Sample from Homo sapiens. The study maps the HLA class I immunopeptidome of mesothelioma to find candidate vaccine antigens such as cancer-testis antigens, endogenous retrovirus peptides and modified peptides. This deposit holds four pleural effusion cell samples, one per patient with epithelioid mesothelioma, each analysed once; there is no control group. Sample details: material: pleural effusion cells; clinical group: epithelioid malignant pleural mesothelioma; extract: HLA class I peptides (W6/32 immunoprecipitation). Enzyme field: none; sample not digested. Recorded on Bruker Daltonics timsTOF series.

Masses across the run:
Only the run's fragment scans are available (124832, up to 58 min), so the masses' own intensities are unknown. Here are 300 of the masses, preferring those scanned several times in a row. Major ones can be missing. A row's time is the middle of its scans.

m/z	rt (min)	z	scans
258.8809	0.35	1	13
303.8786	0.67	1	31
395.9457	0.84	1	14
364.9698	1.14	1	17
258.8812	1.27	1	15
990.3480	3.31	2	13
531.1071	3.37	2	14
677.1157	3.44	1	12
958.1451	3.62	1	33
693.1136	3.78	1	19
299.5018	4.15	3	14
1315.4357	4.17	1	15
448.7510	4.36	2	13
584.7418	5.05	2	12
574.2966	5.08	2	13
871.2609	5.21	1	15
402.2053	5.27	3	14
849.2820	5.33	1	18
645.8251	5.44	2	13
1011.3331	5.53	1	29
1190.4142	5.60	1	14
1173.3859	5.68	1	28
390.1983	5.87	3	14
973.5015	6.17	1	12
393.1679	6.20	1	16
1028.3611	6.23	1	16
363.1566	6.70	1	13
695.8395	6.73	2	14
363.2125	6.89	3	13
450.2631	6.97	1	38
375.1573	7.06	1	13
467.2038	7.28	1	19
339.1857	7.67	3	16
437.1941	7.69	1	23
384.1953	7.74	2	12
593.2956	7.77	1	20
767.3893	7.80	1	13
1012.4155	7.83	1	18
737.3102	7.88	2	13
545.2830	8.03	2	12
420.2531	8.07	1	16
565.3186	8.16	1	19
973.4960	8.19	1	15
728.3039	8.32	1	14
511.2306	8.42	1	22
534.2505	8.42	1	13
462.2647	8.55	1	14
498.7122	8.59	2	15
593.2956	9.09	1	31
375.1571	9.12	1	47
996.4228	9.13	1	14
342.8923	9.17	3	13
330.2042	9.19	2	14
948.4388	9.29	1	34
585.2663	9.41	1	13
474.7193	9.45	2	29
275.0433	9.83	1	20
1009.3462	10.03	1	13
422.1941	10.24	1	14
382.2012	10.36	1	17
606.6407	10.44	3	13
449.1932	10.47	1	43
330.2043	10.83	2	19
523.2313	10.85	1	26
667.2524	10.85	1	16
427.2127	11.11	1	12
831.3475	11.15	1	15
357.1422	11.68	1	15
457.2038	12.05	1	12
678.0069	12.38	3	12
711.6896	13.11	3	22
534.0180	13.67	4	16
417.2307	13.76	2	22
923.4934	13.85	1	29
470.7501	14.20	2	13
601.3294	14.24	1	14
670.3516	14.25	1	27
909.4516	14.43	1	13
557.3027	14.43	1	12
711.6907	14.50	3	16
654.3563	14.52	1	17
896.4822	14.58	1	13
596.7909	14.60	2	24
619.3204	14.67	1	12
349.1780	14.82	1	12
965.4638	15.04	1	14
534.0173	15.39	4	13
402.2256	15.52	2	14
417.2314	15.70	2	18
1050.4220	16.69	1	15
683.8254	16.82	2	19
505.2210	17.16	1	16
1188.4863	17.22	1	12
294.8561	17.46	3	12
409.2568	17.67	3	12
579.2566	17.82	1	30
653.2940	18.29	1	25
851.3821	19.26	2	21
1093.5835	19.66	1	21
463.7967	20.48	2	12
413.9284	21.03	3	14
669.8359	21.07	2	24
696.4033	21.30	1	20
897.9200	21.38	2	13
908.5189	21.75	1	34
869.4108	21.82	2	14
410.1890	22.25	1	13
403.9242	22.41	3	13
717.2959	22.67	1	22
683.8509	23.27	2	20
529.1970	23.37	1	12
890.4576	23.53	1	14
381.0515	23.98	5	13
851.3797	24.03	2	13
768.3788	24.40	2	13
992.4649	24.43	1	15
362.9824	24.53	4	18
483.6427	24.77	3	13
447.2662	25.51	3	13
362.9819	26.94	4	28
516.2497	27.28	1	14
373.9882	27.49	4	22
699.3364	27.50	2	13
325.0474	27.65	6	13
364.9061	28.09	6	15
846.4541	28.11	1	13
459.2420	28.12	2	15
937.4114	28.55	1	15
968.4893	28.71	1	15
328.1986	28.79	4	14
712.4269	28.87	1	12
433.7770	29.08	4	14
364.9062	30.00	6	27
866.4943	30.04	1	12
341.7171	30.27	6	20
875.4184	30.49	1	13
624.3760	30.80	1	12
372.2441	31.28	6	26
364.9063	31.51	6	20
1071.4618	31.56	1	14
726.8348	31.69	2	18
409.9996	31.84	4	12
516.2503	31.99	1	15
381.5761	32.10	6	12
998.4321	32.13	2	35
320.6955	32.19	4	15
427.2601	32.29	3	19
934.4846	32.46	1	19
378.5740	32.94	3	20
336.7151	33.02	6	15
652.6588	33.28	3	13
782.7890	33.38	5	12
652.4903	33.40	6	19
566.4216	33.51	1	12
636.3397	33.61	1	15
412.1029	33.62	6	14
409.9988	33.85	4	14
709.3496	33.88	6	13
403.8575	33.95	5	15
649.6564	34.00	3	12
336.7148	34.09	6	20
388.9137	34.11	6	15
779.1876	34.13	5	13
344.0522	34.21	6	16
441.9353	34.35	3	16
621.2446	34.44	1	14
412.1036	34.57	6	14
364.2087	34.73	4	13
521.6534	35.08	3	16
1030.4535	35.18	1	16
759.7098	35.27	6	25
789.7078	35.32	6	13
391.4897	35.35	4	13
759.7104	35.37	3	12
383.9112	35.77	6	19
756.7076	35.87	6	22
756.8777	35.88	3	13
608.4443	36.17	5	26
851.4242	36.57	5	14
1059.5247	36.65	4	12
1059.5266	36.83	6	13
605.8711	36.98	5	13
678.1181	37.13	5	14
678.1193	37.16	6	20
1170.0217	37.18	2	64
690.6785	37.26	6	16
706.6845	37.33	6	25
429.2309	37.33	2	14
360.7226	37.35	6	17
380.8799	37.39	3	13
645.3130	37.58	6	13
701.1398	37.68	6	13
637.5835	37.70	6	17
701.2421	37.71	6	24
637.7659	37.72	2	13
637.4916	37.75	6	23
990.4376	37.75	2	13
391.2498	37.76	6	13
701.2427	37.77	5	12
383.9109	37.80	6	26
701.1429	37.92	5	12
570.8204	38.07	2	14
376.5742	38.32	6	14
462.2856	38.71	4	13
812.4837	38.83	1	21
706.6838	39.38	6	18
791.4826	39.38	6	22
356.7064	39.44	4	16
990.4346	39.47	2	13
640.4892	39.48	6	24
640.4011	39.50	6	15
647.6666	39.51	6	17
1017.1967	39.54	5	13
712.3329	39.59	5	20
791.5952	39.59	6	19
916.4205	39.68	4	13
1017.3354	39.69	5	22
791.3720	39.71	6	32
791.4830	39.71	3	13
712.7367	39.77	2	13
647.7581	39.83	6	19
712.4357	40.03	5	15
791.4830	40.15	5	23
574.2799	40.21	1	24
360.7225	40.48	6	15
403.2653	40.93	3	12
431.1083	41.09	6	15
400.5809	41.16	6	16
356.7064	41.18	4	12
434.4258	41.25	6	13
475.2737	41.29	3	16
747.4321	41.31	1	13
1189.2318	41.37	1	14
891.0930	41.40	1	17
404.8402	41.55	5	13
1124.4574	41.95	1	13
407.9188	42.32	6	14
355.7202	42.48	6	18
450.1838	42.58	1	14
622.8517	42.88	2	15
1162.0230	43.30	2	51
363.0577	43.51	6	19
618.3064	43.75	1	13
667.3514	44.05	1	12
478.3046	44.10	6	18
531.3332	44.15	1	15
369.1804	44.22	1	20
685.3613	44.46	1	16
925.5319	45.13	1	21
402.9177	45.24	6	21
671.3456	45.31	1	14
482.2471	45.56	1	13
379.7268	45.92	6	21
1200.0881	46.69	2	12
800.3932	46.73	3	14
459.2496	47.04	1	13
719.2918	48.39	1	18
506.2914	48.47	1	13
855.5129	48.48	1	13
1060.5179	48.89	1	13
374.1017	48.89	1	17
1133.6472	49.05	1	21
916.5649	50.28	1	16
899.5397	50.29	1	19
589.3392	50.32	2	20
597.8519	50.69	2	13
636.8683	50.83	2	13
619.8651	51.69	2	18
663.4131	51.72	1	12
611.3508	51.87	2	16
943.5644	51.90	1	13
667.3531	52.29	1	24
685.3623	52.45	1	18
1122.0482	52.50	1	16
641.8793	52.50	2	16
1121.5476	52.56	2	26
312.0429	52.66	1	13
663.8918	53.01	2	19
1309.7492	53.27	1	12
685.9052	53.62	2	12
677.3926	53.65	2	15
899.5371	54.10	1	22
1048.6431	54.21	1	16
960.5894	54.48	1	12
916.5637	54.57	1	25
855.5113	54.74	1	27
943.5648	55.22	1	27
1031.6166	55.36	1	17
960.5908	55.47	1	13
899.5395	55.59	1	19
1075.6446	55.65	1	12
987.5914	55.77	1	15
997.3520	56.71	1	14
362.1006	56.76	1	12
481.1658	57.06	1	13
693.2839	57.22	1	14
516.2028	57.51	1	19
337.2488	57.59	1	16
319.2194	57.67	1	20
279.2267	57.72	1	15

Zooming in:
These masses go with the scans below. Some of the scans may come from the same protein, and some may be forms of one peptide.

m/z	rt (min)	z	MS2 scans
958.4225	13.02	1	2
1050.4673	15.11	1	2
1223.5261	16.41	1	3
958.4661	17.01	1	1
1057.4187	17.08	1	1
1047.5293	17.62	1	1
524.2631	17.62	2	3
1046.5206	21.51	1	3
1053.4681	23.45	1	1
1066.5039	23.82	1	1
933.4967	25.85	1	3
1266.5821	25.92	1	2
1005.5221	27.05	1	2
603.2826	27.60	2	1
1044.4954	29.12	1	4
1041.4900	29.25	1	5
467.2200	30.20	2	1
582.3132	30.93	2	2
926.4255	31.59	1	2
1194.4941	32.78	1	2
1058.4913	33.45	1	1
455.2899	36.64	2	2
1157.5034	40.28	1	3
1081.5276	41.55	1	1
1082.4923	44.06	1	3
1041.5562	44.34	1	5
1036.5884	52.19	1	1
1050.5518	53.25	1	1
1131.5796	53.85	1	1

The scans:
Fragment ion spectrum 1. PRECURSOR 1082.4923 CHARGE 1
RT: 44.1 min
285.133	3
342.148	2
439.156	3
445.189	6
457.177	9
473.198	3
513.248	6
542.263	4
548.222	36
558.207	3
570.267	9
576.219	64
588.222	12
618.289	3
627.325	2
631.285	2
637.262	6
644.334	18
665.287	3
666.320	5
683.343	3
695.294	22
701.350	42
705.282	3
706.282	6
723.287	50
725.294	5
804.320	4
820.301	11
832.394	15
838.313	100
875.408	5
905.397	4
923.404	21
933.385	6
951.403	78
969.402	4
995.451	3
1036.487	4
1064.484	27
Peptide: SYMGHFDLL - confident
What each peak is:
285.133	3 = int(HF)
342.148	2 = int(GHF)
439.156	3 = b4
445.189	6 = ?
457.177	9 = int(GHFD)
473.198	3 = int(MGHF)
513.248	6 = int(HFDL)
542.263	4 = ?
548.222	36 = a5
558.207	3 = b5-H2O
570.267	9 = ?
576.219	64 = b5
588.222	12 = ?
618.289	3 = ?
627.325	2 = ?
631.285	2 = ?
637.262	6 = ?
644.334	18 = y5
665.287	3 = ?
666.320	5 = ?
683.343	3 = y6-H2O
695.294	22 = a6
701.350	42 = y6
705.282	3 = b6-H2O
706.282	6 = ?
723.287	50 = b6
725.294	5 = ?
804.320	4 = ?
820.301	11 = b7-H2O
832.394	15 = y7
838.313	100 = b7
875.408	5 = ?
905.397	4 = ?
923.404	21 = a8
933.385	6 = b8-H2O
951.403	78 = b8
969.402	4 = ?
995.451	3 = y8
1036.487	4 = ?
1064.484	27 = p-H2O

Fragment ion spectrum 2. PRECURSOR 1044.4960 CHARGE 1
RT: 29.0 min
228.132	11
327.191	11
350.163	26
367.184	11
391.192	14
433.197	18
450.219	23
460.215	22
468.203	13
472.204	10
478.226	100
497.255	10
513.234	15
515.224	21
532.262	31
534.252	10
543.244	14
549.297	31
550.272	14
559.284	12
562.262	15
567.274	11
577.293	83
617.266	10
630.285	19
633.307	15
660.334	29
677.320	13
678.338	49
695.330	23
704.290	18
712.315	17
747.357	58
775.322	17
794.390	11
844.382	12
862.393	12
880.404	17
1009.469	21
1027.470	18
Peptide: SYVQVTSNF - confident
What each peak is:
228.132	11 = int(VQ)
327.191	11 = ?
350.163	26 = b3
367.184	11 = ?
391.192	14 = int(YVQ)
433.197	18 = ?
450.219	23 = ?
460.215	22 = b4-H2O
468.203	13 = y4
472.204	10 = ?
478.226	100 = b4
497.255	10 = ?
513.234	15 = ?
515.224	21 = ?
532.262	31 = ?
534.252	10 = ?
543.244	14 = ?
549.297	31 = a5
550.272	14 = ?
559.284	12 = b5-H2O
562.262	15 = ?
567.274	11 = y5
577.293	83 = b5
617.266	10 = ?
630.285	19 = ?
633.307	15 = ?
660.334	29 = b6-H2O
677.320	13 = y6-H2O
678.338	49 = b6
695.330	23 = y6
704.290	18 = ?
712.315	17 = ?
747.357	58 = b7-H2O
775.322	17 = ?
794.390	11 = y7
844.382	12 = ?
862.393	12 = b8-NH3
880.404	17 = ?
1009.469	21 = ?
1027.470	18 = p-NH3

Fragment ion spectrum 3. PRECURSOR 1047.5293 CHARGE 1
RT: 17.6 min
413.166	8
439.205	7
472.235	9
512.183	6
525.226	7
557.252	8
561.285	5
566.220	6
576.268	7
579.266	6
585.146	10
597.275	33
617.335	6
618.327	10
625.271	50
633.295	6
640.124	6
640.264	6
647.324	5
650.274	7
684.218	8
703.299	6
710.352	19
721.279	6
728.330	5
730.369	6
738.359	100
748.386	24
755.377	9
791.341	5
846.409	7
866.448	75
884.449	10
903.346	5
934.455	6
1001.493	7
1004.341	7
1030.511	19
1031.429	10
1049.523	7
Peptide: IADMGHLKY - confident
What each peak is:
413.166	8 = ?
439.205	7 = int(MGHL)
472.235	9 = ?
512.183	6 = ?
525.226	7 = ?
557.252	8 = ?
561.285	5 = ?
566.220	6 = ?
576.268	7 = ?
579.266	6 = ?
585.146	10 = ?
597.275	33 = a6
617.335	6 = y5
618.327	10 = ?
625.271	50 = b6
633.295	6 = ?
640.124	6 = ?
640.264	6 = ?
647.324	5 = ?
650.274	7 = ?
684.218	8 = ?
703.299	6 = ?
710.352	19 = a7
721.279	6 = ?
728.330	5 = ?
730.369	6 = ?
738.359	100 = b7
748.386	24 = y6
755.377	9 = ?
791.341	5 = ?
846.409	7 = ?
866.448	75 = b8
884.449	10 = ?
903.346	5 = ?
934.455	6 = y8
1001.493	7 = ?
1004.341	7 = ?
1030.511	19 = p-NH3
1031.429	10 = ?
1049.523	7 = ?

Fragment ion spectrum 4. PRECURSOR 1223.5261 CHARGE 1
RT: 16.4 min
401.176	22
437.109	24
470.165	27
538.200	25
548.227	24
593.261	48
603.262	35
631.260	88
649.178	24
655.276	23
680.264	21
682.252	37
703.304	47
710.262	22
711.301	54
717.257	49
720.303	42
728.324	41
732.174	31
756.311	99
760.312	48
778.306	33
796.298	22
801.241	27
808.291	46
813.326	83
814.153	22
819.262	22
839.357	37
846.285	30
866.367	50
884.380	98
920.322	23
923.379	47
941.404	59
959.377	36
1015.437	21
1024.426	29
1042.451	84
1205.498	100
Peptide: YTAQEYGAGTY - probable
What each peak is:
401.176	22 = ?
437.109	24 = ?
470.165	27 = ?
538.200	25 = ?
548.227	24 = ?
593.261	48 = b5
603.262	35 = ?
631.260	88 = y6
649.178	24 = ?
655.276	23 = ?
680.264	21 = ?
682.252	37 = ?
703.304	47 = ?
710.262	22 = ?
711.301	54 = ?
717.257	49 = ?
720.303	42 = ?
728.324	41 = a6
732.174	31 = ?
756.311	99 = b6
760.312	48 = y7
778.306	33 = ?
796.298	22 = b7-NH3
801.241	27 = ?
808.291	46 = ?
813.326	83 = b7
814.153	22 = ?
819.262	22 = ?
839.357	37 = ?
846.285	30 = ?
866.367	50 = b8-H2O
884.380	98 = b8
920.322	23 = ?
923.379	47 = b9-H2O
941.404	59 = b9
959.377	36 = y9
1015.437	21 = ?
1024.426	29 = b10-H2O
1042.451	84 = b10
1205.498	100 = p-H2O

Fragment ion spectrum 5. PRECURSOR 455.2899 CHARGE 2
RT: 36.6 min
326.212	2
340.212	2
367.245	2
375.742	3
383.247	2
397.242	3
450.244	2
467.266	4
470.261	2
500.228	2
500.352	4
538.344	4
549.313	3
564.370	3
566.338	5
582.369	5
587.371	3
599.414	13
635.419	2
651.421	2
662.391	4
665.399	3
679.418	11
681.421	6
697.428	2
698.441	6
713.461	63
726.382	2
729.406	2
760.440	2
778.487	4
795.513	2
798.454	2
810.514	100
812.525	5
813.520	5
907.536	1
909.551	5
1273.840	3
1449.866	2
Peptide: VPNVRVLL - confident
What each peak is:
326.212	2 = ?
340.212	2 = ?
367.245	2 = ?
375.742	3 = ?
383.247	2 = ?
397.242	3 = ?
450.244	2 = ?
467.266	4 = int(PNVR)
470.261	2 = ?
500.228	2 = ?
500.352	4 = y4
538.344	4 = a5
549.313	3 = b5-NH3
564.370	3 = ?
566.338	5 = b5
582.369	5 = ?
587.371	3 = ?
599.414	13 = y5
635.419	2 = ?
651.421	2 = ?
662.391	4 = ?
665.399	3 = b6
679.418	11 = int(PNVRVL)
681.421	6 = ?
697.428	2 = ?
698.441	6 = ?
713.461	63 = y6
726.382	2 = ?
729.406	2 = ?
760.440	2 = ?
778.487	4 = b7
795.513	2 = ?
798.454	2 = ?
810.514	100 = y7
812.525	5 = ?
813.520	5 = ?
907.536	1 = ?
909.551	5 = ?
1273.840	3 = ?
1449.866	2 = ?

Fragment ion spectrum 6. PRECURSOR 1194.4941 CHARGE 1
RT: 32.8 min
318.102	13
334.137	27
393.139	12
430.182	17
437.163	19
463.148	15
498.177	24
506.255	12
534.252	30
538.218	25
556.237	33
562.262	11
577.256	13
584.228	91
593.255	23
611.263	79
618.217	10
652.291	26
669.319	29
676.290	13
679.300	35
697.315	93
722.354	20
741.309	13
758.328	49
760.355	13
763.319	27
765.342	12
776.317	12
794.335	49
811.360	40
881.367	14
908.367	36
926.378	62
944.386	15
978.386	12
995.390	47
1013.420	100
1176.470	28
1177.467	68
Peptide: YSDAFLNDSY - confident
What each peak is:
318.102	13 = ?
334.137	27 = int(DAF)
393.139	12 = ?
430.182	17 = ?
437.163	19 = b4
463.148	15 = ?
498.177	24 = y4
506.255	12 = ?
534.252	30 = ?
538.218	25 = ?
556.237	33 = a5
562.262	11 = ?
577.256	13 = ?
584.228	91 = b5
593.255	23 = y5-H2O
611.263	79 = y5
618.217	10 = ?
652.291	26 = ?
669.319	29 = a6
676.290	13 = ?
679.300	35 = b6-H2O
697.315	93 = b6
722.354	20 = ?
741.309	13 = y6-NH3
758.328	49 = y6
760.355	13 = ?
763.319	27 = ?
765.342	12 = ?
776.317	12 = ?
794.335	49 = b7-NH3
811.360	40 = b7
881.367	14 = ?
908.367	36 = b8-H2O
926.378	62 = b8
944.386	15 = y8
978.386	12 = ?
995.390	47 = b9-H2O
1013.420	100 = b9
1176.470	28 = p-H2O
1177.467	68 = p-NH3

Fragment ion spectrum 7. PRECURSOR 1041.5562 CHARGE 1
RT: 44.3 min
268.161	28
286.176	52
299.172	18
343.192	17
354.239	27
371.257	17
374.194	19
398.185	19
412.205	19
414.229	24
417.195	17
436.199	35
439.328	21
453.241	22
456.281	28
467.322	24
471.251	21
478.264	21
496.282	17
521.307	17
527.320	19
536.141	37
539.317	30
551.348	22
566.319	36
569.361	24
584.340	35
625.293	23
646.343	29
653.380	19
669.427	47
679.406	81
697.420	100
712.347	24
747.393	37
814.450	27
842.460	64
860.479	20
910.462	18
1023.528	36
Peptide: LTALQGLYY - likely / TLAVAAGLYY - unlikely
The fragments do not clearly separate these candidates.
What each peak is for the leading candidate:
268.161	28 = ?
286.176	52 = b3
299.172	18 = int(LQG)
343.192	17 = ?
354.239	27 = ?
371.257	17 = ?
374.194	19 = ?
398.185	19 = ?
412.205	19 = ?
414.229	24 = int(TALQ)
417.195	17 = ?
436.199	35 = ?
439.328	21 = ?
453.241	22 = ?
456.281	28 = ?
467.322	24 = ?
471.251	21 = ?
478.264	21 = ?
496.282	17 = ?
521.307	17 = ?
527.320	19 = b5
536.141	37 = ?
539.317	30 = ?
551.348	22 = ?
566.319	36 = b6-H2O
569.361	24 = ?
584.340	35 = b6
625.293	23 = ?
646.343	29 = ?
653.380	19 = ?
669.427	47 = a7
679.406	81 = b7-H2O
697.420	100 = b7
712.347	24 = ?
747.393	37 = ?
814.450	27 = ?
842.460	64 = ?
860.479	20 = b8
910.462	18 = y8-H2O
1023.528	36 = ?

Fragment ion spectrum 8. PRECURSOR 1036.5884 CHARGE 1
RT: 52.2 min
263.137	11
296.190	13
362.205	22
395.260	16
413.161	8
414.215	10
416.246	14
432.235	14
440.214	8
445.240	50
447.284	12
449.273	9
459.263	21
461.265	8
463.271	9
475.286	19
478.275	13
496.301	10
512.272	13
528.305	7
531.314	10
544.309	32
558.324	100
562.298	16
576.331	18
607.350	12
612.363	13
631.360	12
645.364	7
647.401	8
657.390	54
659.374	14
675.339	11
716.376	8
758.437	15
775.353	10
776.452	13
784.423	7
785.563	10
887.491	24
Peptide: VYVLTVTEI - possible / VYVLTVTEL - possible
The I/L forms fit the peaks equally well.
What each peak is for the leading candidate:
263.137	11 = b2
296.190	13 = ?
362.205	22 = b3
395.260	16 = ?
413.161	8 = ?
414.215	10 = ?
416.246	14 = ?
432.235	14 = ?
440.214	8 = ?
445.240	50 = ?
447.284	12 = ?
449.273	9 = ?
459.263	21 = ?
461.265	8 = y4
463.271	9 = ?
475.286	19 = b4
478.275	13 = ?
496.301	10 = ?
512.272	13 = ?
528.305	7 = ?
531.314	10 = ?
544.309	32 = ?
558.324	100 = b5-H2O
562.298	16 = y5
576.331	18 = b5
607.350	12 = ?
612.363	13 = ?
631.360	12 = ?
645.364	7 = ?
647.401	8 = ?
657.390	54 = b6-H2O
659.374	14 = ?
675.339	11 = ?
716.376	8 = ?
758.437	15 = b7-H2O
775.353	10 = ?
776.452	13 = b7
784.423	7 = ?
785.563	10 = ?
887.491	24 = b8-H2O

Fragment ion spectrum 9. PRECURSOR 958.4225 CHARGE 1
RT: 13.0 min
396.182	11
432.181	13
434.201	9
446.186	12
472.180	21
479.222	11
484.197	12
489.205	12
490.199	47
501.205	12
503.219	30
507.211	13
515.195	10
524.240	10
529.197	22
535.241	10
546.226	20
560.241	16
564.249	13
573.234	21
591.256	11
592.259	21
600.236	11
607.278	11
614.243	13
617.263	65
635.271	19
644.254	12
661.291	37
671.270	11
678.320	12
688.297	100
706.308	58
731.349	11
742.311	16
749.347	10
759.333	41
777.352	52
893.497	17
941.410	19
Peptide: GQGTYGAAAY - confident
What each peak is:
396.182	11 = ?
432.181	13 = ?
434.201	9 = ?
446.186	12 = ?
472.180	21 = ?
479.222	11 = a5
484.197	12 = ?
489.205	12 = b5-H2O
490.199	47 = b5-NH3
501.205	12 = ?
503.219	30 = ?
507.211	13 = b5
515.195	10 = ?
524.240	10 = ?
529.197	22 = ?
535.241	10 = ?
546.226	20 = b6-H2O
560.241	16 = ?
564.249	13 = b6
573.234	21 = ?
591.256	11 = ?
592.259	21 = ?
600.236	11 = ?
607.278	11 = a7
614.243	13 = ?
617.263	65 = b7-H2O
635.271	19 = b7
644.254	12 = ?
661.291	37 = ?
671.270	11 = ?
678.320	12 = a8
688.297	100 = b8-H2O
706.308	58 = b8
731.349	11 = ?
742.311	16 = ?
749.347	10 = a9
759.333	41 = b9-H2O
777.352	52 = b9
893.497	17 = ?
941.410	19 = p-NH3

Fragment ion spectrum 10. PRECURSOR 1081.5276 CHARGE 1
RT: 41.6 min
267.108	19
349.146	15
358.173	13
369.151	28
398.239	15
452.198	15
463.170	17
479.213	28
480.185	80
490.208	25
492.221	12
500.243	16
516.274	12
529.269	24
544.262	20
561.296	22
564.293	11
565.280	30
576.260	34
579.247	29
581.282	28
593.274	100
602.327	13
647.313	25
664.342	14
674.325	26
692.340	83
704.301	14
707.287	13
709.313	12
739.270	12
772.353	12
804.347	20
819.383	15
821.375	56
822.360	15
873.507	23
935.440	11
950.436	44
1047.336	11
Peptide: MYGQIVEEL - probable
What each peak is:
267.108	19 = a2
349.146	15 = int(YGQ)
358.173	13 = ?
369.151	28 = ?
398.239	15 = int(GQIV)
452.198	15 = a4
463.170	17 = b4-NH3
479.213	28 = ?
480.185	80 = b4
490.208	25 = ?
492.221	12 = ?
500.243	16 = ?
516.274	12 = ?
529.269	24 = ?
544.262	20 = ?
561.296	22 = ?
564.293	11 = ?
565.280	30 = a5
576.260	34 = b5-NH3
579.247	29 = ?
581.282	28 = ?
593.274	100 = b5
602.327	13 = y5
647.313	25 = ?
664.342	14 = a6
674.325	26 = b6-H2O
692.340	83 = b6
704.301	14 = ?
707.287	13 = ?
709.313	12 = ?
739.270	12 = ?
772.353	12 = ?
804.347	20 = b7-NH3
819.383	15 = ?
821.375	56 = b7
822.360	15 = ?
873.507	23 = ?
935.440	11 = ?
950.436	44 = b8
1047.336	11 = ?

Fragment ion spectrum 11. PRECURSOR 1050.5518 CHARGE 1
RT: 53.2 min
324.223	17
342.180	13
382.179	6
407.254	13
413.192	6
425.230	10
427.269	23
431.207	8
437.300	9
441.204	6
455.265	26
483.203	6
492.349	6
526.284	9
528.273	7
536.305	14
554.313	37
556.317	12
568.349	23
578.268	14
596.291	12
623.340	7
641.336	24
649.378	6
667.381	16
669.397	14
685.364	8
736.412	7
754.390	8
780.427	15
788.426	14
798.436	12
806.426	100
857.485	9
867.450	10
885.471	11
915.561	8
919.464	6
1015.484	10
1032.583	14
Peptide: IMPIITESF - confident
What each peak is:
324.223	17 = int(PII)
342.180	13 = b3
382.179	6 = ?
407.254	13 = ?
413.192	6 = ?
425.230	10 = ?
427.269	23 = a4
431.207	8 = int(ITES)
437.300	9 = ?
441.204	6 = ?
455.265	26 = b4
483.203	6 = y4
492.349	6 = ?
526.284	9 = ?
528.273	7 = ?
536.305	14 = ?
554.313	37 = int(PIITE)
556.317	12 = ?
568.349	23 = b5
578.268	14 = ?
596.291	12 = y5
623.340	7 = ?
641.336	24 = ?
649.378	6 = ?
667.381	16 = ?
669.397	14 = b6
685.364	8 = ?
736.412	7 = ?
754.390	8 = ?
780.427	15 = b7-H2O
788.426	14 = ?
798.436	12 = b7
806.426	100 = y7
857.485	9 = a8
867.450	10 = b8-H2O
885.471	11 = b8
915.561	8 = ?
919.464	6 = y8-H2O
1015.484	10 = ?
1032.583	14 = ?

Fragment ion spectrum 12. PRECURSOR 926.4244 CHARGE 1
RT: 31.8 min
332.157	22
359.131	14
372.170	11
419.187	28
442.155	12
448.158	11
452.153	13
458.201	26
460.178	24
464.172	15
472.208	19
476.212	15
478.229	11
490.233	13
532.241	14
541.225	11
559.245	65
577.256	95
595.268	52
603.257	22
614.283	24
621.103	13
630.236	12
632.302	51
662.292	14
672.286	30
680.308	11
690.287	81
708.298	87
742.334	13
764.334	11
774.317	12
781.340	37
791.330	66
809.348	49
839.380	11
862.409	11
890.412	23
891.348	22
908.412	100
Peptide: SPFSGTMTV - confident
What each peak is:
332.157	22 = b3
359.131	14 = ?
372.170	11 = ?
419.187	28 = b4
442.155	12 = ?
448.158	11 = ?
452.153	13 = ?
458.201	26 = b5-H2O
460.178	24 = ?
464.172	15 = ?
472.208	19 = ?
476.212	15 = b5
478.229	11 = ?
490.233	13 = y5-H2O
532.241	14 = ?
541.225	11 = ?
559.245	65 = b6-H2O
577.256	95 = b6
595.268	52 = y6
603.257	22 = ?
614.283	24 = ?
621.103	13 = ?
630.236	12 = ?
632.302	51 = ?
662.292	14 = ?
672.286	30 = ?
680.308	11 = a7
690.287	81 = b7-H2O
708.298	87 = b7
742.334	13 = y7
764.334	11 = ?
774.317	12 = ?
781.340	37 = a8
791.330	66 = b8-H2O
809.348	49 = b8
839.380	11 = y8
862.409	11 = ?
890.412	23 = ?
891.348	22 = ?
908.412	100 = p-H2O

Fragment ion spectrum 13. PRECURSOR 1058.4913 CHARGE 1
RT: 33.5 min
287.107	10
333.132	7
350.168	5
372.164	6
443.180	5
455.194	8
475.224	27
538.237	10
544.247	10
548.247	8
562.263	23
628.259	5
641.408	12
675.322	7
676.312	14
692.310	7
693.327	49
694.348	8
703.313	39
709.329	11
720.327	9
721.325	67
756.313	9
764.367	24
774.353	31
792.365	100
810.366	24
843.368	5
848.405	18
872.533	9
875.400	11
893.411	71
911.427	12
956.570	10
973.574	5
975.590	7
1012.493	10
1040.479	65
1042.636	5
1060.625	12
Peptide: TFTFSHATF - confident
What each peak is:
287.107	10 = ?
333.132	7 = ?
350.168	5 = b3
372.164	6 = int(FSH)
443.180	5 = ?
455.194	8 = ?
475.224	27 = y4
538.237	10 = ?
544.247	10 = y5-H2O
548.247	8 = ?
562.263	23 = y5
628.259	5 = ?
641.408	12 = ?
675.322	7 = ?
676.312	14 = ?
692.310	7 = ?
693.327	49 = a6
694.348	8 = ?
703.313	39 = b6-H2O
709.329	11 = y6
720.327	9 = ?
721.325	67 = b6
756.313	9 = ?
764.367	24 = a7
774.353	31 = b7-H2O
792.365	100 = b7
810.366	24 = y7
843.368	5 = ?
848.405	18 = ?
872.533	9 = ?
875.400	11 = b8-H2O
893.411	71 = b8
911.427	12 = ?
956.570	10 = ?
973.574	5 = ?
975.590	7 = ?
1012.493	10 = ?
1040.479	65 = p-H2O
1042.636	5 = ?
1060.625	12 = ?

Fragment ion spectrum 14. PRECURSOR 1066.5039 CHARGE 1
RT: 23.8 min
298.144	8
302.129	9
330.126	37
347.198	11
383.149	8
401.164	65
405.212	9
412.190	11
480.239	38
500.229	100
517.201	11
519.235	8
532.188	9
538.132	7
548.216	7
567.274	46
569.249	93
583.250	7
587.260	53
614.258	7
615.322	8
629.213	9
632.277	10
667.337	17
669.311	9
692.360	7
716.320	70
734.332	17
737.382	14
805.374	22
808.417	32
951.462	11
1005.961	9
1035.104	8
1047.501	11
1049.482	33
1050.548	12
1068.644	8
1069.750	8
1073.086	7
Peptide: (ac)-TDAAVSFAKD - confident
What each peak is:
298.144	8 = ?
302.129	9 = a3
330.126	37 = b3
347.198	11 = ?
383.149	8 = ?
401.164	65 = b4
405.212	9 = int(AVSF)
412.190	11 = ?
480.239	38 = y4
500.229	100 = b5
517.201	11 = ?
519.235	8 = ?
532.188	9 = ?
538.132	7 = ?
548.216	7 = ?
567.274	46 = y5
569.249	93 = b6-H2O
583.250	7 = ?
587.260	53 = b6
614.258	7 = ?
615.322	8 = ?
629.213	9 = ?
632.277	10 = ?
667.337	17 = ?
669.311	9 = ?
692.360	7 = ?
716.320	70 = b7-H2O
734.332	17 = b7
737.382	14 = y7
805.374	22 = b8
808.417	32 = y8
951.462	11 = ?
1005.961	9 = ?
1035.104	8 = ?
1047.501	11 = ?
1049.482	33 = p-NH3
1050.548	12 = ?
1068.644	8 = ?
1069.750	8 = ?
1073.086	7 = ?

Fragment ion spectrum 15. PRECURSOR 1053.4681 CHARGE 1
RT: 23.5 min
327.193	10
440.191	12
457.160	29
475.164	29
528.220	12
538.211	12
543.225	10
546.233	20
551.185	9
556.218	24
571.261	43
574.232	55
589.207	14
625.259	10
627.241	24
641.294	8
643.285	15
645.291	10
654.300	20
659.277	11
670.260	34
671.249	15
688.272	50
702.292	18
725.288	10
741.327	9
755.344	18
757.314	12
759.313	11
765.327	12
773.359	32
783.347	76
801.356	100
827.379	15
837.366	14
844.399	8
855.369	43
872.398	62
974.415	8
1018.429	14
Peptide: ETEDVNLAY - confident
What each peak is:
327.193	10 = ?
440.191	12 = ?
457.160	29 = ?
475.164	29 = b4
528.220	12 = ?
538.211	12 = ?
543.225	10 = ?
546.233	20 = a5
551.185	9 = ?
556.218	24 = b5-H2O
571.261	43 = ?
574.232	55 = b5
589.207	14 = ?
625.259	10 = ?
627.241	24 = ?
641.294	8 = ?
643.285	15 = ?
645.291	10 = ?
654.300	20 = ?
659.277	11 = ?
670.260	34 = b6-H2O
671.249	15 = b6-NH3
688.272	50 = b6
702.292	18 = ?
725.288	10 = ?
741.327	9 = ?
755.344	18 = ?
757.314	12 = ?
759.313	11 = ?
765.327	12 = ?
773.359	32 = a7
783.347	76 = b7-H2O
801.356	100 = b7
827.379	15 = ?
837.366	14 = ?
844.399	8 = a8
855.369	43 = b8-NH3
872.398	62 = b8
974.415	8 = ?
1018.429	14 = ?

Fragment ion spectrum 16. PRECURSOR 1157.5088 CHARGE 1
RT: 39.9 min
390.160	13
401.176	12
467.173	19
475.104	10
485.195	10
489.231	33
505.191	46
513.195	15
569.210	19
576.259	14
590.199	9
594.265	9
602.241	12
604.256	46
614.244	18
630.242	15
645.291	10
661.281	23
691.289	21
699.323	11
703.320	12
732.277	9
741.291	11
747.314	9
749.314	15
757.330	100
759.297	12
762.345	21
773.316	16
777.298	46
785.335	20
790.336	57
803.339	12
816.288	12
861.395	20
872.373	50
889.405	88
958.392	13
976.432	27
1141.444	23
Peptide: WVDPYEVSY - confident
What each peak is:
390.160	13 = int(PYE)
401.176	12 = b3
467.173	19 = ?
475.104	10 = ?
485.195	10 = ?
489.231	33 = int(PYEV)
505.191	46 = int(DPYE)
513.195	15 = ?
569.210	19 = ?
576.259	14 = int(PYEVS)
590.199	9 = ?
594.265	9 = ?
602.241	12 = ?
604.256	46 = ?
614.244	18 = ?
630.242	15 = ?
645.291	10 = ?
661.281	23 = b5
691.289	21 = ?
699.323	11 = ?
703.320	12 = ?
732.277	9 = ?
741.291	11 = ?
747.314	9 = ?
749.314	15 = ?
757.330	100 = y6
759.297	12 = ?
762.345	21 = a6
773.316	16 = ?
777.298	46 = ?
785.335	20 = ?
790.336	57 = b6
803.339	12 = ?
816.288	12 = ?
861.395	20 = a7
872.373	50 = y7
889.405	88 = b7
958.392	13 = ?
976.432	27 = b8
1141.444	23 = ?

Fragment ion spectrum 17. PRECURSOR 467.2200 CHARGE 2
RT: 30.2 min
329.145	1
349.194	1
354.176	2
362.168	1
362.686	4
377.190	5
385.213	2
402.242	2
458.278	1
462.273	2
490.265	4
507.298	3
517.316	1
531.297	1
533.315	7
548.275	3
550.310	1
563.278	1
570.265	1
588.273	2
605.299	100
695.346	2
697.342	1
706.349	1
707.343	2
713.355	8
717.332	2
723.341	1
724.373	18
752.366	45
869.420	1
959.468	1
Peptide: GYRIDFY - probable
What each peak is:
329.145	1 = y2
349.194	1 = a3
354.176	2 = ?
362.168	1 = ?
362.686	4 = ?
377.190	5 = b3
385.213	2 = int(RID)
402.242	2 = ?
458.278	1 = ?
462.273	2 = ?
490.265	4 = ?
507.298	3 = ?
517.316	1 = ?
531.297	1 = ?
533.315	7 = ?
548.275	3 = int(YRID)
550.310	1 = ?
563.278	1 = ?
570.265	1 = ?
588.273	2 = b5-NH3
605.299	100 = b5
695.346	2 = y5-H2O
697.342	1 = ?
706.349	1 = ?
707.343	2 = ?
713.355	8 = y5
717.332	2 = ?
723.341	1 = ?
724.373	18 = a6
752.366	45 = b6
869.420	1 = ?
959.468	1 = ?

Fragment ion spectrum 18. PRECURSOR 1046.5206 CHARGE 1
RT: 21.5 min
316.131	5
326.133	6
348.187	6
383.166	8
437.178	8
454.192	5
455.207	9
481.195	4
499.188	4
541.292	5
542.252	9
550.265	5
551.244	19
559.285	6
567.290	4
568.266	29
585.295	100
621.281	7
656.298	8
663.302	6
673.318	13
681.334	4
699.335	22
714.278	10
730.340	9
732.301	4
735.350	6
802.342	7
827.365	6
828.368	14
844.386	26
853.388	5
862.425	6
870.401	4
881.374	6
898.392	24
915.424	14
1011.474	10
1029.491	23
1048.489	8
Peptide: IAYNPNGNAL - confident
What each peak is:
316.131	5 = ?
326.133	6 = ?
348.187	6 = b3
383.166	8 = int(NPNG)
437.178	8 = ?
454.192	5 = ?
455.207	9 = ?
481.195	4 = ?
499.188	4 = ?
541.292	5 = ?
542.252	9 = b5-NH3
550.265	5 = ?
551.244	19 = ?
559.285	6 = b5
567.290	4 = ?
568.266	29 = y6-NH3
585.295	100 = y6
621.281	7 = ?
656.298	8 = b6-NH3
663.302	6 = ?
673.318	13 = b6
681.334	4 = ?
699.335	22 = y7
714.278	10 = ?
730.340	9 = b7
732.301	4 = ?
735.350	6 = ?
802.342	7 = ?
827.365	6 = b8-NH3
828.368	14 = ?
844.386	26 = b8
853.388	5 = ?
862.425	6 = ?
870.401	4 = ?
881.374	6 = ?
898.392	24 = b9-NH3
915.424	14 = b9
1011.474	10 = ?
1029.491	23 = p-NH3
1048.489	8 = ?

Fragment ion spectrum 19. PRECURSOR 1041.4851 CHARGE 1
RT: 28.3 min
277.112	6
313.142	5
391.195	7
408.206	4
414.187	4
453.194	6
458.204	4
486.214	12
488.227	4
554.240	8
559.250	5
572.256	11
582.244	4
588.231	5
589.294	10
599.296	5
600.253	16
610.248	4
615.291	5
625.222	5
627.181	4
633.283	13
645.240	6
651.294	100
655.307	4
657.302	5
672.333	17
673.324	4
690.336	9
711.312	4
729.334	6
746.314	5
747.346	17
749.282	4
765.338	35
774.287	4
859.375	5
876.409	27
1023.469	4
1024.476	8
Peptide: IYNPTTGEF - confident
What each peak is:
277.112	6 = y2-H2O
313.142	5 = ?
391.195	7 = b3
408.206	4 = ?
414.187	4 = ?
453.194	6 = y4
458.204	4 = ?
486.214	12 = int(PTTGE)
488.227	4 = ?
554.240	8 = y5
559.250	5 = ?
572.256	11 = ?
582.244	4 = ?
588.231	5 = ?
589.294	10 = b5
599.296	5 = ?
600.253	16 = ?
610.248	4 = ?
615.291	5 = ?
625.222	5 = ?
627.181	4 = ?
633.283	13 = y6-H2O
645.240	6 = ?
651.294	100 = y6
655.307	4 = ?
657.302	5 = ?
672.333	17 = b6-H2O
673.324	4 = b6-NH3
690.336	9 = b6
711.312	4 = ?
729.334	6 = ?
746.314	5 = ?
747.346	17 = ?
749.282	4 = ?
765.338	35 = y7
774.287	4 = ?
859.375	5 = b8-NH3
876.409	27 = b8
1023.469	4 = p-H2O
1024.476	8 = ?

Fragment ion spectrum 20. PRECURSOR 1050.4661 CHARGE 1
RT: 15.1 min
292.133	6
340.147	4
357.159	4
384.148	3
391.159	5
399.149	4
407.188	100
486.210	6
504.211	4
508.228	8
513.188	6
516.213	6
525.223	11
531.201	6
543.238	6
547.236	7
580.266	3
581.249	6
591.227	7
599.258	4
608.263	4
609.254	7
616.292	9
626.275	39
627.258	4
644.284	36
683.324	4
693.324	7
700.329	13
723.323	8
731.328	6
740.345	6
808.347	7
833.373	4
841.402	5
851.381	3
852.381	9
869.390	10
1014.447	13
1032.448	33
Peptide: ELDQGTPQY - confident
What each peak is:
292.133	6 = ?
340.147	4 = ?
357.159	4 = ?
384.148	3 = ?
391.159	5 = ?
399.149	4 = ?
407.188	100 = y3
486.210	6 = b4
504.211	4 = ?
508.228	8 = y4
513.188	6 = ?
516.213	6 = ?
525.223	11 = b5-H2O
531.201	6 = ?
543.238	6 = b5
547.236	7 = y5-H2O
580.266	3 = ?
581.249	6 = ?
591.227	7 = ?
599.258	4 = ?
608.263	4 = ?
609.254	7 = ?
616.292	9 = a6
626.275	39 = b6-H2O
627.258	4 = b6-NH3
644.284	36 = b6
683.324	4 = ?
693.324	7 = y6
700.329	13 = ?
723.323	8 = b7-H2O
731.328	6 = ?
740.345	6 = ?
808.347	7 = y7
833.373	4 = ?
841.402	5 = a8
851.381	3 = b8-H2O
852.381	9 = b8-NH3
869.390	10 = b8
1014.447	13 = ?
1032.448	33 = p-H2O

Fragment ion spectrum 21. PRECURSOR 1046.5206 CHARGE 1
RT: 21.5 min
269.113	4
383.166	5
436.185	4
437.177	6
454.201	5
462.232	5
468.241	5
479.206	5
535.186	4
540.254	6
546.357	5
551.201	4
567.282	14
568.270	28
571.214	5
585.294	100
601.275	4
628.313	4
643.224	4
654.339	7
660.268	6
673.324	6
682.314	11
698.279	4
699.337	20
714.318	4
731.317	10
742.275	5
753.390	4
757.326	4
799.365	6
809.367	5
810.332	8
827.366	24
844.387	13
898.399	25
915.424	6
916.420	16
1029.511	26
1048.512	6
The same precursor as scan 18 and at about the same time. Recurring here: that scan's b6, b8, b9, y6 and y7.
Peptide: IAYNPNGNAL - confident
What each peak is:
269.113	4 = ?
383.166	5 = int(NPNG)
436.185	4 = ?
437.177	6 = ?
454.201	5 = int(PNGNA)
462.232	5 = b4
468.241	5 = ?
479.206	5 = ?
535.186	4 = ?
540.254	6 = ?
546.357	5 = ?
551.201	4 = ?
567.282	14 = ?
568.270	28 = y6-NH3
571.214	5 = ?
585.294	100 = y6
601.275	4 = ?
628.313	4 = ?
643.224	4 = ?
654.339	7 = ?
660.268	6 = ?
673.324	6 = b6
682.314	11 = y7-NH3
698.279	4 = ?
699.337	20 = y7
714.318	4 = ?
731.317	10 = ?
742.275	5 = ?
753.390	4 = ?
757.326	4 = ?
799.365	6 = ?
809.367	5 = ?
810.332	8 = ?
827.366	24 = b8-NH3
844.387	13 = b8
898.399	25 = b9-NH3
915.424	6 = b9
916.420	16 = ?
1029.511	26 = ?
1048.512	6 = ?

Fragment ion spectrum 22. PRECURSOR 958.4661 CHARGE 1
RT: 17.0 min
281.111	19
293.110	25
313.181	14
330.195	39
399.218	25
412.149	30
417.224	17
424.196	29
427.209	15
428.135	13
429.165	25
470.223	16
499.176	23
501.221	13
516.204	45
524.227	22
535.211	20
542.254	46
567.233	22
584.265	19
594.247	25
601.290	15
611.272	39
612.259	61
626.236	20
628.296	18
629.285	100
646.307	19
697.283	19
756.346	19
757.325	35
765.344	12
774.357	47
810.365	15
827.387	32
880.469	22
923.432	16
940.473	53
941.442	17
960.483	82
Peptide: IAQNDSPTL - probable
What each peak is:
281.111	19 = ?
293.110	25 = ?
313.181	14 = b3
330.195	39 = y3
399.218	25 = y4-H2O
412.149	30 = ?
417.224	17 = y4
424.196	29 = ?
427.209	15 = ?
428.135	13 = ?
429.165	25 = int(AQND)
470.223	16 = ?
499.176	23 = ?
501.221	13 = ?
516.204	45 = ?
524.227	22 = b5-H2O
535.211	20 = ?
542.254	46 = b5
567.233	22 = ?
584.265	19 = ?
594.247	25 = ?
601.290	15 = a6
611.272	39 = b6-H2O
612.259	61 = b6-NH3
626.236	20 = ?
628.296	18 = y6-H2O
629.285	100 = b6
646.307	19 = y6
697.283	19 = ?
756.346	19 = y7-H2O
757.325	35 = y7-NH3
765.344	12 = ?
774.357	47 = y7
810.365	15 = b8-NH3
827.387	32 = b8
880.469	22 = ?
923.432	16 = ?
940.473	53 = p-H2O
941.442	17 = p-NH3
960.483	82 = ?

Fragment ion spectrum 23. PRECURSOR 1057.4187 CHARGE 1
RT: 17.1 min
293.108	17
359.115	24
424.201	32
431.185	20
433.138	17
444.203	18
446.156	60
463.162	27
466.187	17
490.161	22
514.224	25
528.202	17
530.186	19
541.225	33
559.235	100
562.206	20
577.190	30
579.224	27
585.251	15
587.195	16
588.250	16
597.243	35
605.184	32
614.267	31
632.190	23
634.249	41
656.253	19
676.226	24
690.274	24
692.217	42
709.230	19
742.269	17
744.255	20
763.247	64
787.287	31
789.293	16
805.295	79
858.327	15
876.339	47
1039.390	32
Peptide: ISDQDMDAY - probable
What each peak is:
293.108	17 = ?
359.115	24 = int(DQD)
424.201	32 = ?
431.185	20 = ?
433.138	17 = int(DMDA)
444.203	18 = b4
446.156	60 = int(SDQD)
463.162	27 = ?
466.187	17 = ?
490.161	22 = int(DQDM)
514.224	25 = ?
528.202	17 = ?
530.186	19 = ?
541.225	33 = b5-H2O
559.235	100 = b5
562.206	20 = ?
577.190	30 = ?
579.224	27 = ?
585.251	15 = ?
587.195	16 = ?
588.250	16 = ?
597.243	35 = ?
605.184	32 = ?
614.267	31 = ?
632.190	23 = ?
634.249	41 = ?
656.253	19 = ?
676.226	24 = ?
690.274	24 = b6
692.217	42 = ?
709.230	19 = ?
742.269	17 = y6
744.255	20 = ?
763.247	64 = ?
787.287	31 = b7-H2O
789.293	16 = ?
805.295	79 = b7
858.327	15 = b8-H2O
876.339	47 = b8
1039.390	32 = p-H2O

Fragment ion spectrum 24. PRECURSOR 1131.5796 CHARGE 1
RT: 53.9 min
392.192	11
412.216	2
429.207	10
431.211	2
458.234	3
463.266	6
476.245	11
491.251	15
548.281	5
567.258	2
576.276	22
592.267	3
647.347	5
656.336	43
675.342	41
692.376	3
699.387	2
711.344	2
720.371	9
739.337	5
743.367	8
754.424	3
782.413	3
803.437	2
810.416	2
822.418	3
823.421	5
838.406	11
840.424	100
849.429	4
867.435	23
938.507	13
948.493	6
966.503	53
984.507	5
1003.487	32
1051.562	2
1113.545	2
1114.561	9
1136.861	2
Peptide: KYPSPFFVF - confident
What each peak is:
392.192	11 = int(PFF)
412.216	2 = y3
429.207	10 = int(PSPF)
431.211	2 = ?
458.234	3 = b4-H2O
463.266	6 = ?
476.245	11 = b4
491.251	15 = ?
548.281	5 = ?
567.258	2 = ?
576.276	22 = int(PSPFF)
592.267	3 = ?
647.347	5 = ?
656.336	43 = y5
675.342	41 = int(PSPFFV)
692.376	3 = a6
699.387	2 = ?
711.344	2 = ?
720.371	9 = b6
739.337	5 = ?
743.367	8 = y6
754.424	3 = ?
782.413	3 = ?
803.437	2 = ?
810.416	2 = ?
822.418	3 = y7-H2O
823.421	5 = ?
838.406	11 = ?
840.424	100 = y7
849.429	4 = b7-H2O
867.435	23 = b7
938.507	13 = a8
948.493	6 = b8-H2O
966.503	53 = b8
984.507	5 = ?
1003.487	32 = y8
1051.562	2 = ?
1113.545	2 = p-H2O
1114.561	9 = p-NH3
1136.861	2 = ?

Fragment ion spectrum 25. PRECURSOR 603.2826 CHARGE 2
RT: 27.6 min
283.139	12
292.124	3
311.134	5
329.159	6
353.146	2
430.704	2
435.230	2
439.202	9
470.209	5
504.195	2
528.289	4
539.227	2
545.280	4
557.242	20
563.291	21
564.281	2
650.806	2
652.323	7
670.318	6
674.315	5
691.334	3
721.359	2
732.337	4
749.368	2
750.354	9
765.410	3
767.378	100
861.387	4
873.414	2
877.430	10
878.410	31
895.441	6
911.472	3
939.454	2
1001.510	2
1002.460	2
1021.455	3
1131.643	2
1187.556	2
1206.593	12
Peptide: FYQPISHQW - confident
What each peak is:
283.139	12 = a2
292.124	3 = int(YQ)
311.134	5 = b2
329.159	6 = ?
353.146	2 = ?
430.704	2 = ?
435.230	2 = int(PISH)
439.202	9 = b3
470.209	5 = y3
504.195	2 = ?
528.289	4 = ?
539.227	2 = y4-H2O
545.280	4 = ?
557.242	20 = y4
563.291	21 = int(PISHQ)
564.281	2 = ?
650.806	2 = ?
652.323	7 = y5-H2O
670.318	6 = y5
674.315	5 = ?
691.334	3 = ?
721.359	2 = ?
732.337	4 = ?
749.368	2 = y6-H2O
750.354	9 = y6-NH3
765.410	3 = ?
767.378	100 = y6
861.387	4 = ?
873.414	2 = b7
877.430	10 = y7-H2O
878.410	31 = y7-NH3
895.441	6 = y7
911.472	3 = ?
939.454	2 = ?
1001.510	2 = b8
1002.460	2 = ?
1021.455	3 = ?
1131.643	2 = ?
1187.556	2 = ?
1206.593	12 = ?

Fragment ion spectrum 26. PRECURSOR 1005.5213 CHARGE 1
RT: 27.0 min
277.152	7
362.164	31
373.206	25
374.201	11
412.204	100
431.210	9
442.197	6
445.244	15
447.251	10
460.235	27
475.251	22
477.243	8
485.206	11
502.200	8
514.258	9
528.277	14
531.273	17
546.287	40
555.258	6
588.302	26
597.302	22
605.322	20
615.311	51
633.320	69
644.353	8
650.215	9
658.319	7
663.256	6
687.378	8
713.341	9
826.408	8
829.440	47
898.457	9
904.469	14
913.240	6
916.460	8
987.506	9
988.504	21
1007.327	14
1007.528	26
Peptide: TPYIASPVSA - confident
What each peak is:
277.152	7 = int(YI)
362.164	31 = b3
373.206	25 = y4
374.201	11 = int(PYI)
412.204	100 = ?
431.210	9 = ?
442.197	6 = ?
445.244	15 = int(PYIA)
447.251	10 = a4
460.235	27 = y5
475.251	22 = b4
477.243	8 = ?
485.206	11 = ?
502.200	8 = ?
514.258	9 = ?
528.277	14 = b5-H2O
531.273	17 = y6
546.287	40 = b5
555.258	6 = ?
588.302	26 = ?
597.302	22 = ?
605.322	20 = a6
615.311	51 = b6-H2O
633.320	69 = b6
644.353	8 = y7
650.215	9 = ?
658.319	7 = ?
663.256	6 = ?
687.378	8 = ?
713.341	9 = ?
826.408	8 = ?
829.440	47 = b8
898.457	9 = b9-H2O
904.469	14 = y9
913.240	6 = ?
916.460	8 = b9
987.506	9 = p-H2O
988.504	21 = p-NH3
1007.327	14 = ?
1007.528	26 = ?

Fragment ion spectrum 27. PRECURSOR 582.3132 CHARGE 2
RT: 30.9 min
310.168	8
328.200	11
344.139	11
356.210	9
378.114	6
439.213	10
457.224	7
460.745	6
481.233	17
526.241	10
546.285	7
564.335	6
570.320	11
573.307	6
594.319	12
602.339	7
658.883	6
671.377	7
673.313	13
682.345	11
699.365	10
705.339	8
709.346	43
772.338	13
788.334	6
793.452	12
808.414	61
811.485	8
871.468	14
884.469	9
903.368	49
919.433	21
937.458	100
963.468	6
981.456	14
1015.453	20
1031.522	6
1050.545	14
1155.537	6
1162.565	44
Peptide: ILEVDLKNGY - possible / LLEVDLKNGY - possible
The I/L forms fit the peaks equally well.
What each peak is for the leading candidate:
310.168	8 = ?
328.200	11 = ?
344.139	11 = int(EVD)
356.210	9 = b3
378.114	6 = ?
439.213	10 = ?
457.224	7 = int(LEVD)
460.745	6 = ?
481.233	17 = y4
526.241	10 = ?
546.285	7 = ?
564.335	6 = ?
570.320	11 = b5
573.307	6 = p-H2O 2+
594.319	12 = y5
602.339	7 = ?
658.883	6 = ?
671.377	7 = ?
673.313	13 = ?
682.345	11 = ?
699.365	10 = ?
705.339	8 = ?
709.346	43 = y6
772.338	13 = ?
788.334	6 = ?
793.452	12 = ?
808.414	61 = y7
811.485	8 = b7
871.468	14 = ?
884.469	9 = ?
903.368	49 = ?
919.433	21 = y8-H2O
937.458	100 = y8
963.468	6 = ?
981.456	14 = ?
1015.453	20 = ?
1031.522	6 = ?
1050.545	14 = y9
1155.537	6 = ?
1162.565	44 = ?
Likely interfering peptide: FLDDFESKY, 2+, precursor 582.26. Ions: y2 at 310.168, y4 at 526.241, y5 at 673.313, y6 at 788.334, y7 at 903.368

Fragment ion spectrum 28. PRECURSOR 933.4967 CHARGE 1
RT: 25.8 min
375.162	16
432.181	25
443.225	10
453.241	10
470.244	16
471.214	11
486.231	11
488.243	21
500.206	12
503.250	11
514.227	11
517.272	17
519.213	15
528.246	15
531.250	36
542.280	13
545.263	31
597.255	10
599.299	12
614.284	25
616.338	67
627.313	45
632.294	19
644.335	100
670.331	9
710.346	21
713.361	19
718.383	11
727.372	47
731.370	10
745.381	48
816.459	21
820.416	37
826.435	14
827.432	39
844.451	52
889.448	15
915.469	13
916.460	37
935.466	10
Peptide: LPYNGVTVA - confident
What each peak is:
375.162	16 = int(PYN)
432.181	25 = int(PYNG)
443.225	10 = ?
453.241	10 = ?
470.244	16 = b4-H2O
471.214	11 = b4-NH3
486.231	11 = ?
488.243	21 = b4
500.206	12 = ?
503.250	11 = ?
514.227	11 = ?
517.272	17 = a5
519.213	15 = ?
528.246	15 = b5-NH3
531.250	36 = int(PYNGV)
542.280	13 = y6-H2O
545.263	31 = b5
597.255	10 = ?
599.299	12 = ?
614.284	25 = ?
616.338	67 = a6
627.313	45 = b6-NH3
632.294	19 = int(PYNGVT)
644.335	100 = b6
670.331	9 = ?
710.346	21 = ?
713.361	19 = ?
718.383	11 = ?
727.372	47 = b7-H2O
731.370	10 = ?
745.381	48 = b7
816.459	21 = a8
820.416	37 = y8
826.435	14 = b8-H2O
827.432	39 = b8-NH3
844.451	52 = b8
889.448	15 = ?
915.469	13 = p-H2O
916.460	37 = p-NH3
935.466	10 = ?

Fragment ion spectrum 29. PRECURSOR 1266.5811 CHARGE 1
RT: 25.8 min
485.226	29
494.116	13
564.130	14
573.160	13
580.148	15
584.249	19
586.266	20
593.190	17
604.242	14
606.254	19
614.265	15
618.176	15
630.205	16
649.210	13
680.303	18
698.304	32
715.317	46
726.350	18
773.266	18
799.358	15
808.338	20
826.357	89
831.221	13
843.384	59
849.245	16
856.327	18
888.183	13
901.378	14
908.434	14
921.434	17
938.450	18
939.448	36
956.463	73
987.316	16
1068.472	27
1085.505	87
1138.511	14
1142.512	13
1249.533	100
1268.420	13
Peptide: QTELENQLEY - confident
What each peak is:
485.226	29 = int(LENQ)
494.116	13 = ?
564.130	14 = ?
573.160	13 = ?
580.148	15 = ?
584.249	19 = b5-NH3
586.266	20 = ?
593.190	17 = ?
604.242	14 = ?
606.254	19 = ?
614.265	15 = ?
618.176	15 = ?
630.205	16 = ?
649.210	13 = ?
680.303	18 = ?
698.304	32 = b6-NH3
715.317	46 = b6
726.350	18 = ?
773.266	18 = ?
799.358	15 = ?
808.338	20 = ?
826.357	89 = b7-NH3
831.221	13 = ?
843.384	59 = b7
849.245	16 = ?
856.327	18 = ?
888.183	13 = ?
901.378	14 = ?
908.434	14 = y7
921.434	17 = ?
938.450	18 = b8-H2O
939.448	36 = b8-NH3
956.463	73 = b8
987.316	16 = ?
1068.472	27 = b9-NH3
1085.505	87 = b9
1138.511	14 = y9
1142.512	13 = ?
1249.533	100 = p-NH3
1268.420	13 = ?

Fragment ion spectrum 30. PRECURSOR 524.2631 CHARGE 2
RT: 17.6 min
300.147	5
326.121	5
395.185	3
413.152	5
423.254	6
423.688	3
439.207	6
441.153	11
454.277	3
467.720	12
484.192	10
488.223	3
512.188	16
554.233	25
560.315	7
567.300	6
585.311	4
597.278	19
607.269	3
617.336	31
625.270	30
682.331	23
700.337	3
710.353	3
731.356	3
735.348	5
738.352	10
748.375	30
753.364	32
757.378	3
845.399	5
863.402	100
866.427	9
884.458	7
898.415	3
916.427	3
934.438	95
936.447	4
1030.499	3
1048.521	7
Same neutral mass as scan 3, in a different charge state and at about the same time. Recurring here: that scan's b6, b7, y5, y6 and y8.
Peptide: IADMGHLKY - confident
What each peak is:
300.147	5 = ?
326.121	5 = int(MGH)
395.185	3 = ?
413.152	5 = ?
423.254	6 = y3
423.688	3 = y7-NH3 2+
439.207	6 = int(MGHL)
441.153	11 = int(DMGH)
454.277	3 = ?
467.720	12 = y8 2+
484.192	10 = ?
488.223	3 = ?
512.188	16 = ?
554.233	25 = ?
560.315	7 = y4
567.300	6 = ?
585.311	4 = ?
597.278	19 = a6
607.269	3 = b6-H2O
617.336	31 = y5
625.270	30 = b6
682.331	23 = ?
700.337	3 = ?
710.353	3 = a7
731.356	3 = y6-NH3
735.348	5 = ?
738.352	10 = b7
748.375	30 = y6
753.364	32 = ?
757.378	3 = ?
845.399	5 = y7-H2O
863.402	100 = y7
866.427	9 = ?
884.458	7 = ?
898.415	3 = ?
916.427	3 = y8-H2O
934.438	95 = y8
936.447	4 = ?
1030.499	3 = ?
1048.521	7 = ?

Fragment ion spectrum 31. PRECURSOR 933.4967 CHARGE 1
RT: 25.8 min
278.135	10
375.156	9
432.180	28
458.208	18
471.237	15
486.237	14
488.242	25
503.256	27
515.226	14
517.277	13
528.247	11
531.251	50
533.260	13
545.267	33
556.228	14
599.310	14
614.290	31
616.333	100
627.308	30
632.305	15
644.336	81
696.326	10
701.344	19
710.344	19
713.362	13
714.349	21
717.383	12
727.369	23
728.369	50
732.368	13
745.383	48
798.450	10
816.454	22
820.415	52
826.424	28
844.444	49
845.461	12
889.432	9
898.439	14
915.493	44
Same precursor as scan 28 and at about the same time. The peaks in common include scan 28's b4, b5, b6, b7, b8 and y8.
Peptide: LPYNGVTVA - confident
What each peak is:
278.135	10 = ?
375.156	9 = ?
432.180	28 = int(PYNG)
458.208	18 = ?
471.237	15 = ?
486.237	14 = ?
488.242	25 = b4
503.256	27 = ?
515.226	14 = ?
517.277	13 = a5
528.247	11 = b5-NH3
531.251	50 = int(PYNGV)
533.260	13 = ?
545.267	33 = b5
556.228	14 = ?
599.310	14 = ?
614.290	31 = ?
616.333	100 = a6
627.308	30 = b6-NH3
632.305	15 = int(PYNGVT)
644.336	81 = b6
696.326	10 = ?
701.344	19 = ?
710.344	19 = ?
713.362	13 = ?
714.349	21 = ?
717.383	12 = a7
727.369	23 = b7-H2O
728.369	50 = ?
732.368	13 = ?
745.383	48 = b7
798.450	10 = ?
816.454	22 = a8
820.415	52 = y8
826.424	28 = ?
844.444	49 = b8
845.461	12 = b8 isotope
889.432	9 = ?
898.439	14 = ?
915.493	44 = p-H2O

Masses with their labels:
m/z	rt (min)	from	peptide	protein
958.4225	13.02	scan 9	GQGTYGAAAY	DDX17
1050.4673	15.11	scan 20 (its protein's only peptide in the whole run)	ELDQGTPQY	PACSIN2 (rests on one peptide)
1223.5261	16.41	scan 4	YTAQEYGAGTY	DDX17
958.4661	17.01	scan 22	IAQNDSPTL	TAOK3
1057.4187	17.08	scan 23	ISDQDMDAY	PLXNA3
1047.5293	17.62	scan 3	IADMGHLKY	PCNA
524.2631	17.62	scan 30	IADMGHLKY	PCNA
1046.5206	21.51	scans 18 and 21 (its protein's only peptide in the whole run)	IAYNPNGNAL	KLRD1 (rests on one peptide)
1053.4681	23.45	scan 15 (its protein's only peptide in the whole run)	ETEDVNLAY	GTF2E1 (rests on one peptide)
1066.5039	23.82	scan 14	(ac)-TDAAVSFAKD	SLC25A5
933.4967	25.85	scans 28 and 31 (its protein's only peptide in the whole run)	LPYNGVTVA	GTF3C2 (rests on one peptide)
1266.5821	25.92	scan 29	QTELENQLEY	TAOK3
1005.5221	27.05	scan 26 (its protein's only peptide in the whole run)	TPYIASPVSA	RBMS1 (rests on one peptide)
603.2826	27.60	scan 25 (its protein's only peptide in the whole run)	FYQPISHQW	ADAMTSL3 (rests on one peptide)
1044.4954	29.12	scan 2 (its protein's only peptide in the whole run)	SYVQVTSNF	AFF4 (rests on one peptide)
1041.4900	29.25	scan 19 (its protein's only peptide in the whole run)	IYNPTTGEF	ATP1B3 (rests on one peptide)
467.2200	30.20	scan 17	GYRIDFY	-
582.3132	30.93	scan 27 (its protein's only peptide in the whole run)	ILEVDLKNGY (I or L uncertain)	SRSF4 (or a close relative) (rests on one peptide)
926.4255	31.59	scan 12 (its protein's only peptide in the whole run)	SPFSGTMTV	CCSER2 (rests on one peptide)
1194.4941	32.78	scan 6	YSDAFLNDSY	STAG2 (or a close relative)
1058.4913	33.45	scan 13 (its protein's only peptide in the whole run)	TFTFSHATF	TRIM27 (rests on one peptide)
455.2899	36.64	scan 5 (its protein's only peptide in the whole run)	VPNVRVLL	PPP4R1 (rests on one peptide)
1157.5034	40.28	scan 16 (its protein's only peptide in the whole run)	WVDPYEVSY	BTG1 (or a close relative) (rests on one peptide)
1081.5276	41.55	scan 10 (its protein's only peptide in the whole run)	MYGQIVEEL	HIVEP2 (rests on one peptide)
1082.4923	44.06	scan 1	SYMGHFDLL	SF3B5
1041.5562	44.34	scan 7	LTALQGLYY (uncertain)	STAG2, if the peptide is right
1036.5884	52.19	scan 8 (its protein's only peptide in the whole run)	VYVLTVTEI (I or L uncertain)	NUDT4 (or a close relative) (rests on one peptide)
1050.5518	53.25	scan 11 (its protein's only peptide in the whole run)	IMPIITESF	ZBTB33 (rests on one peptide)
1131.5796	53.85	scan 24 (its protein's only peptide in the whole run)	KYPSPFFVF	DHX9 (rests on one peptide)

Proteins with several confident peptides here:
- Scans 4 and 9: 2 peptides of Probable ATP-dependent RNA helicase DDX17 (DDX17, Q92841). These scans cover residues 636-645 and 650-660 of its 729 residues.
- Scans 22 and 29: 2 peptides of Serine/threonine-protein kinase TAO3 (TAOK3, Q9H2K8). These scans cover residues 233-241 and 680-689 of its 898 residues.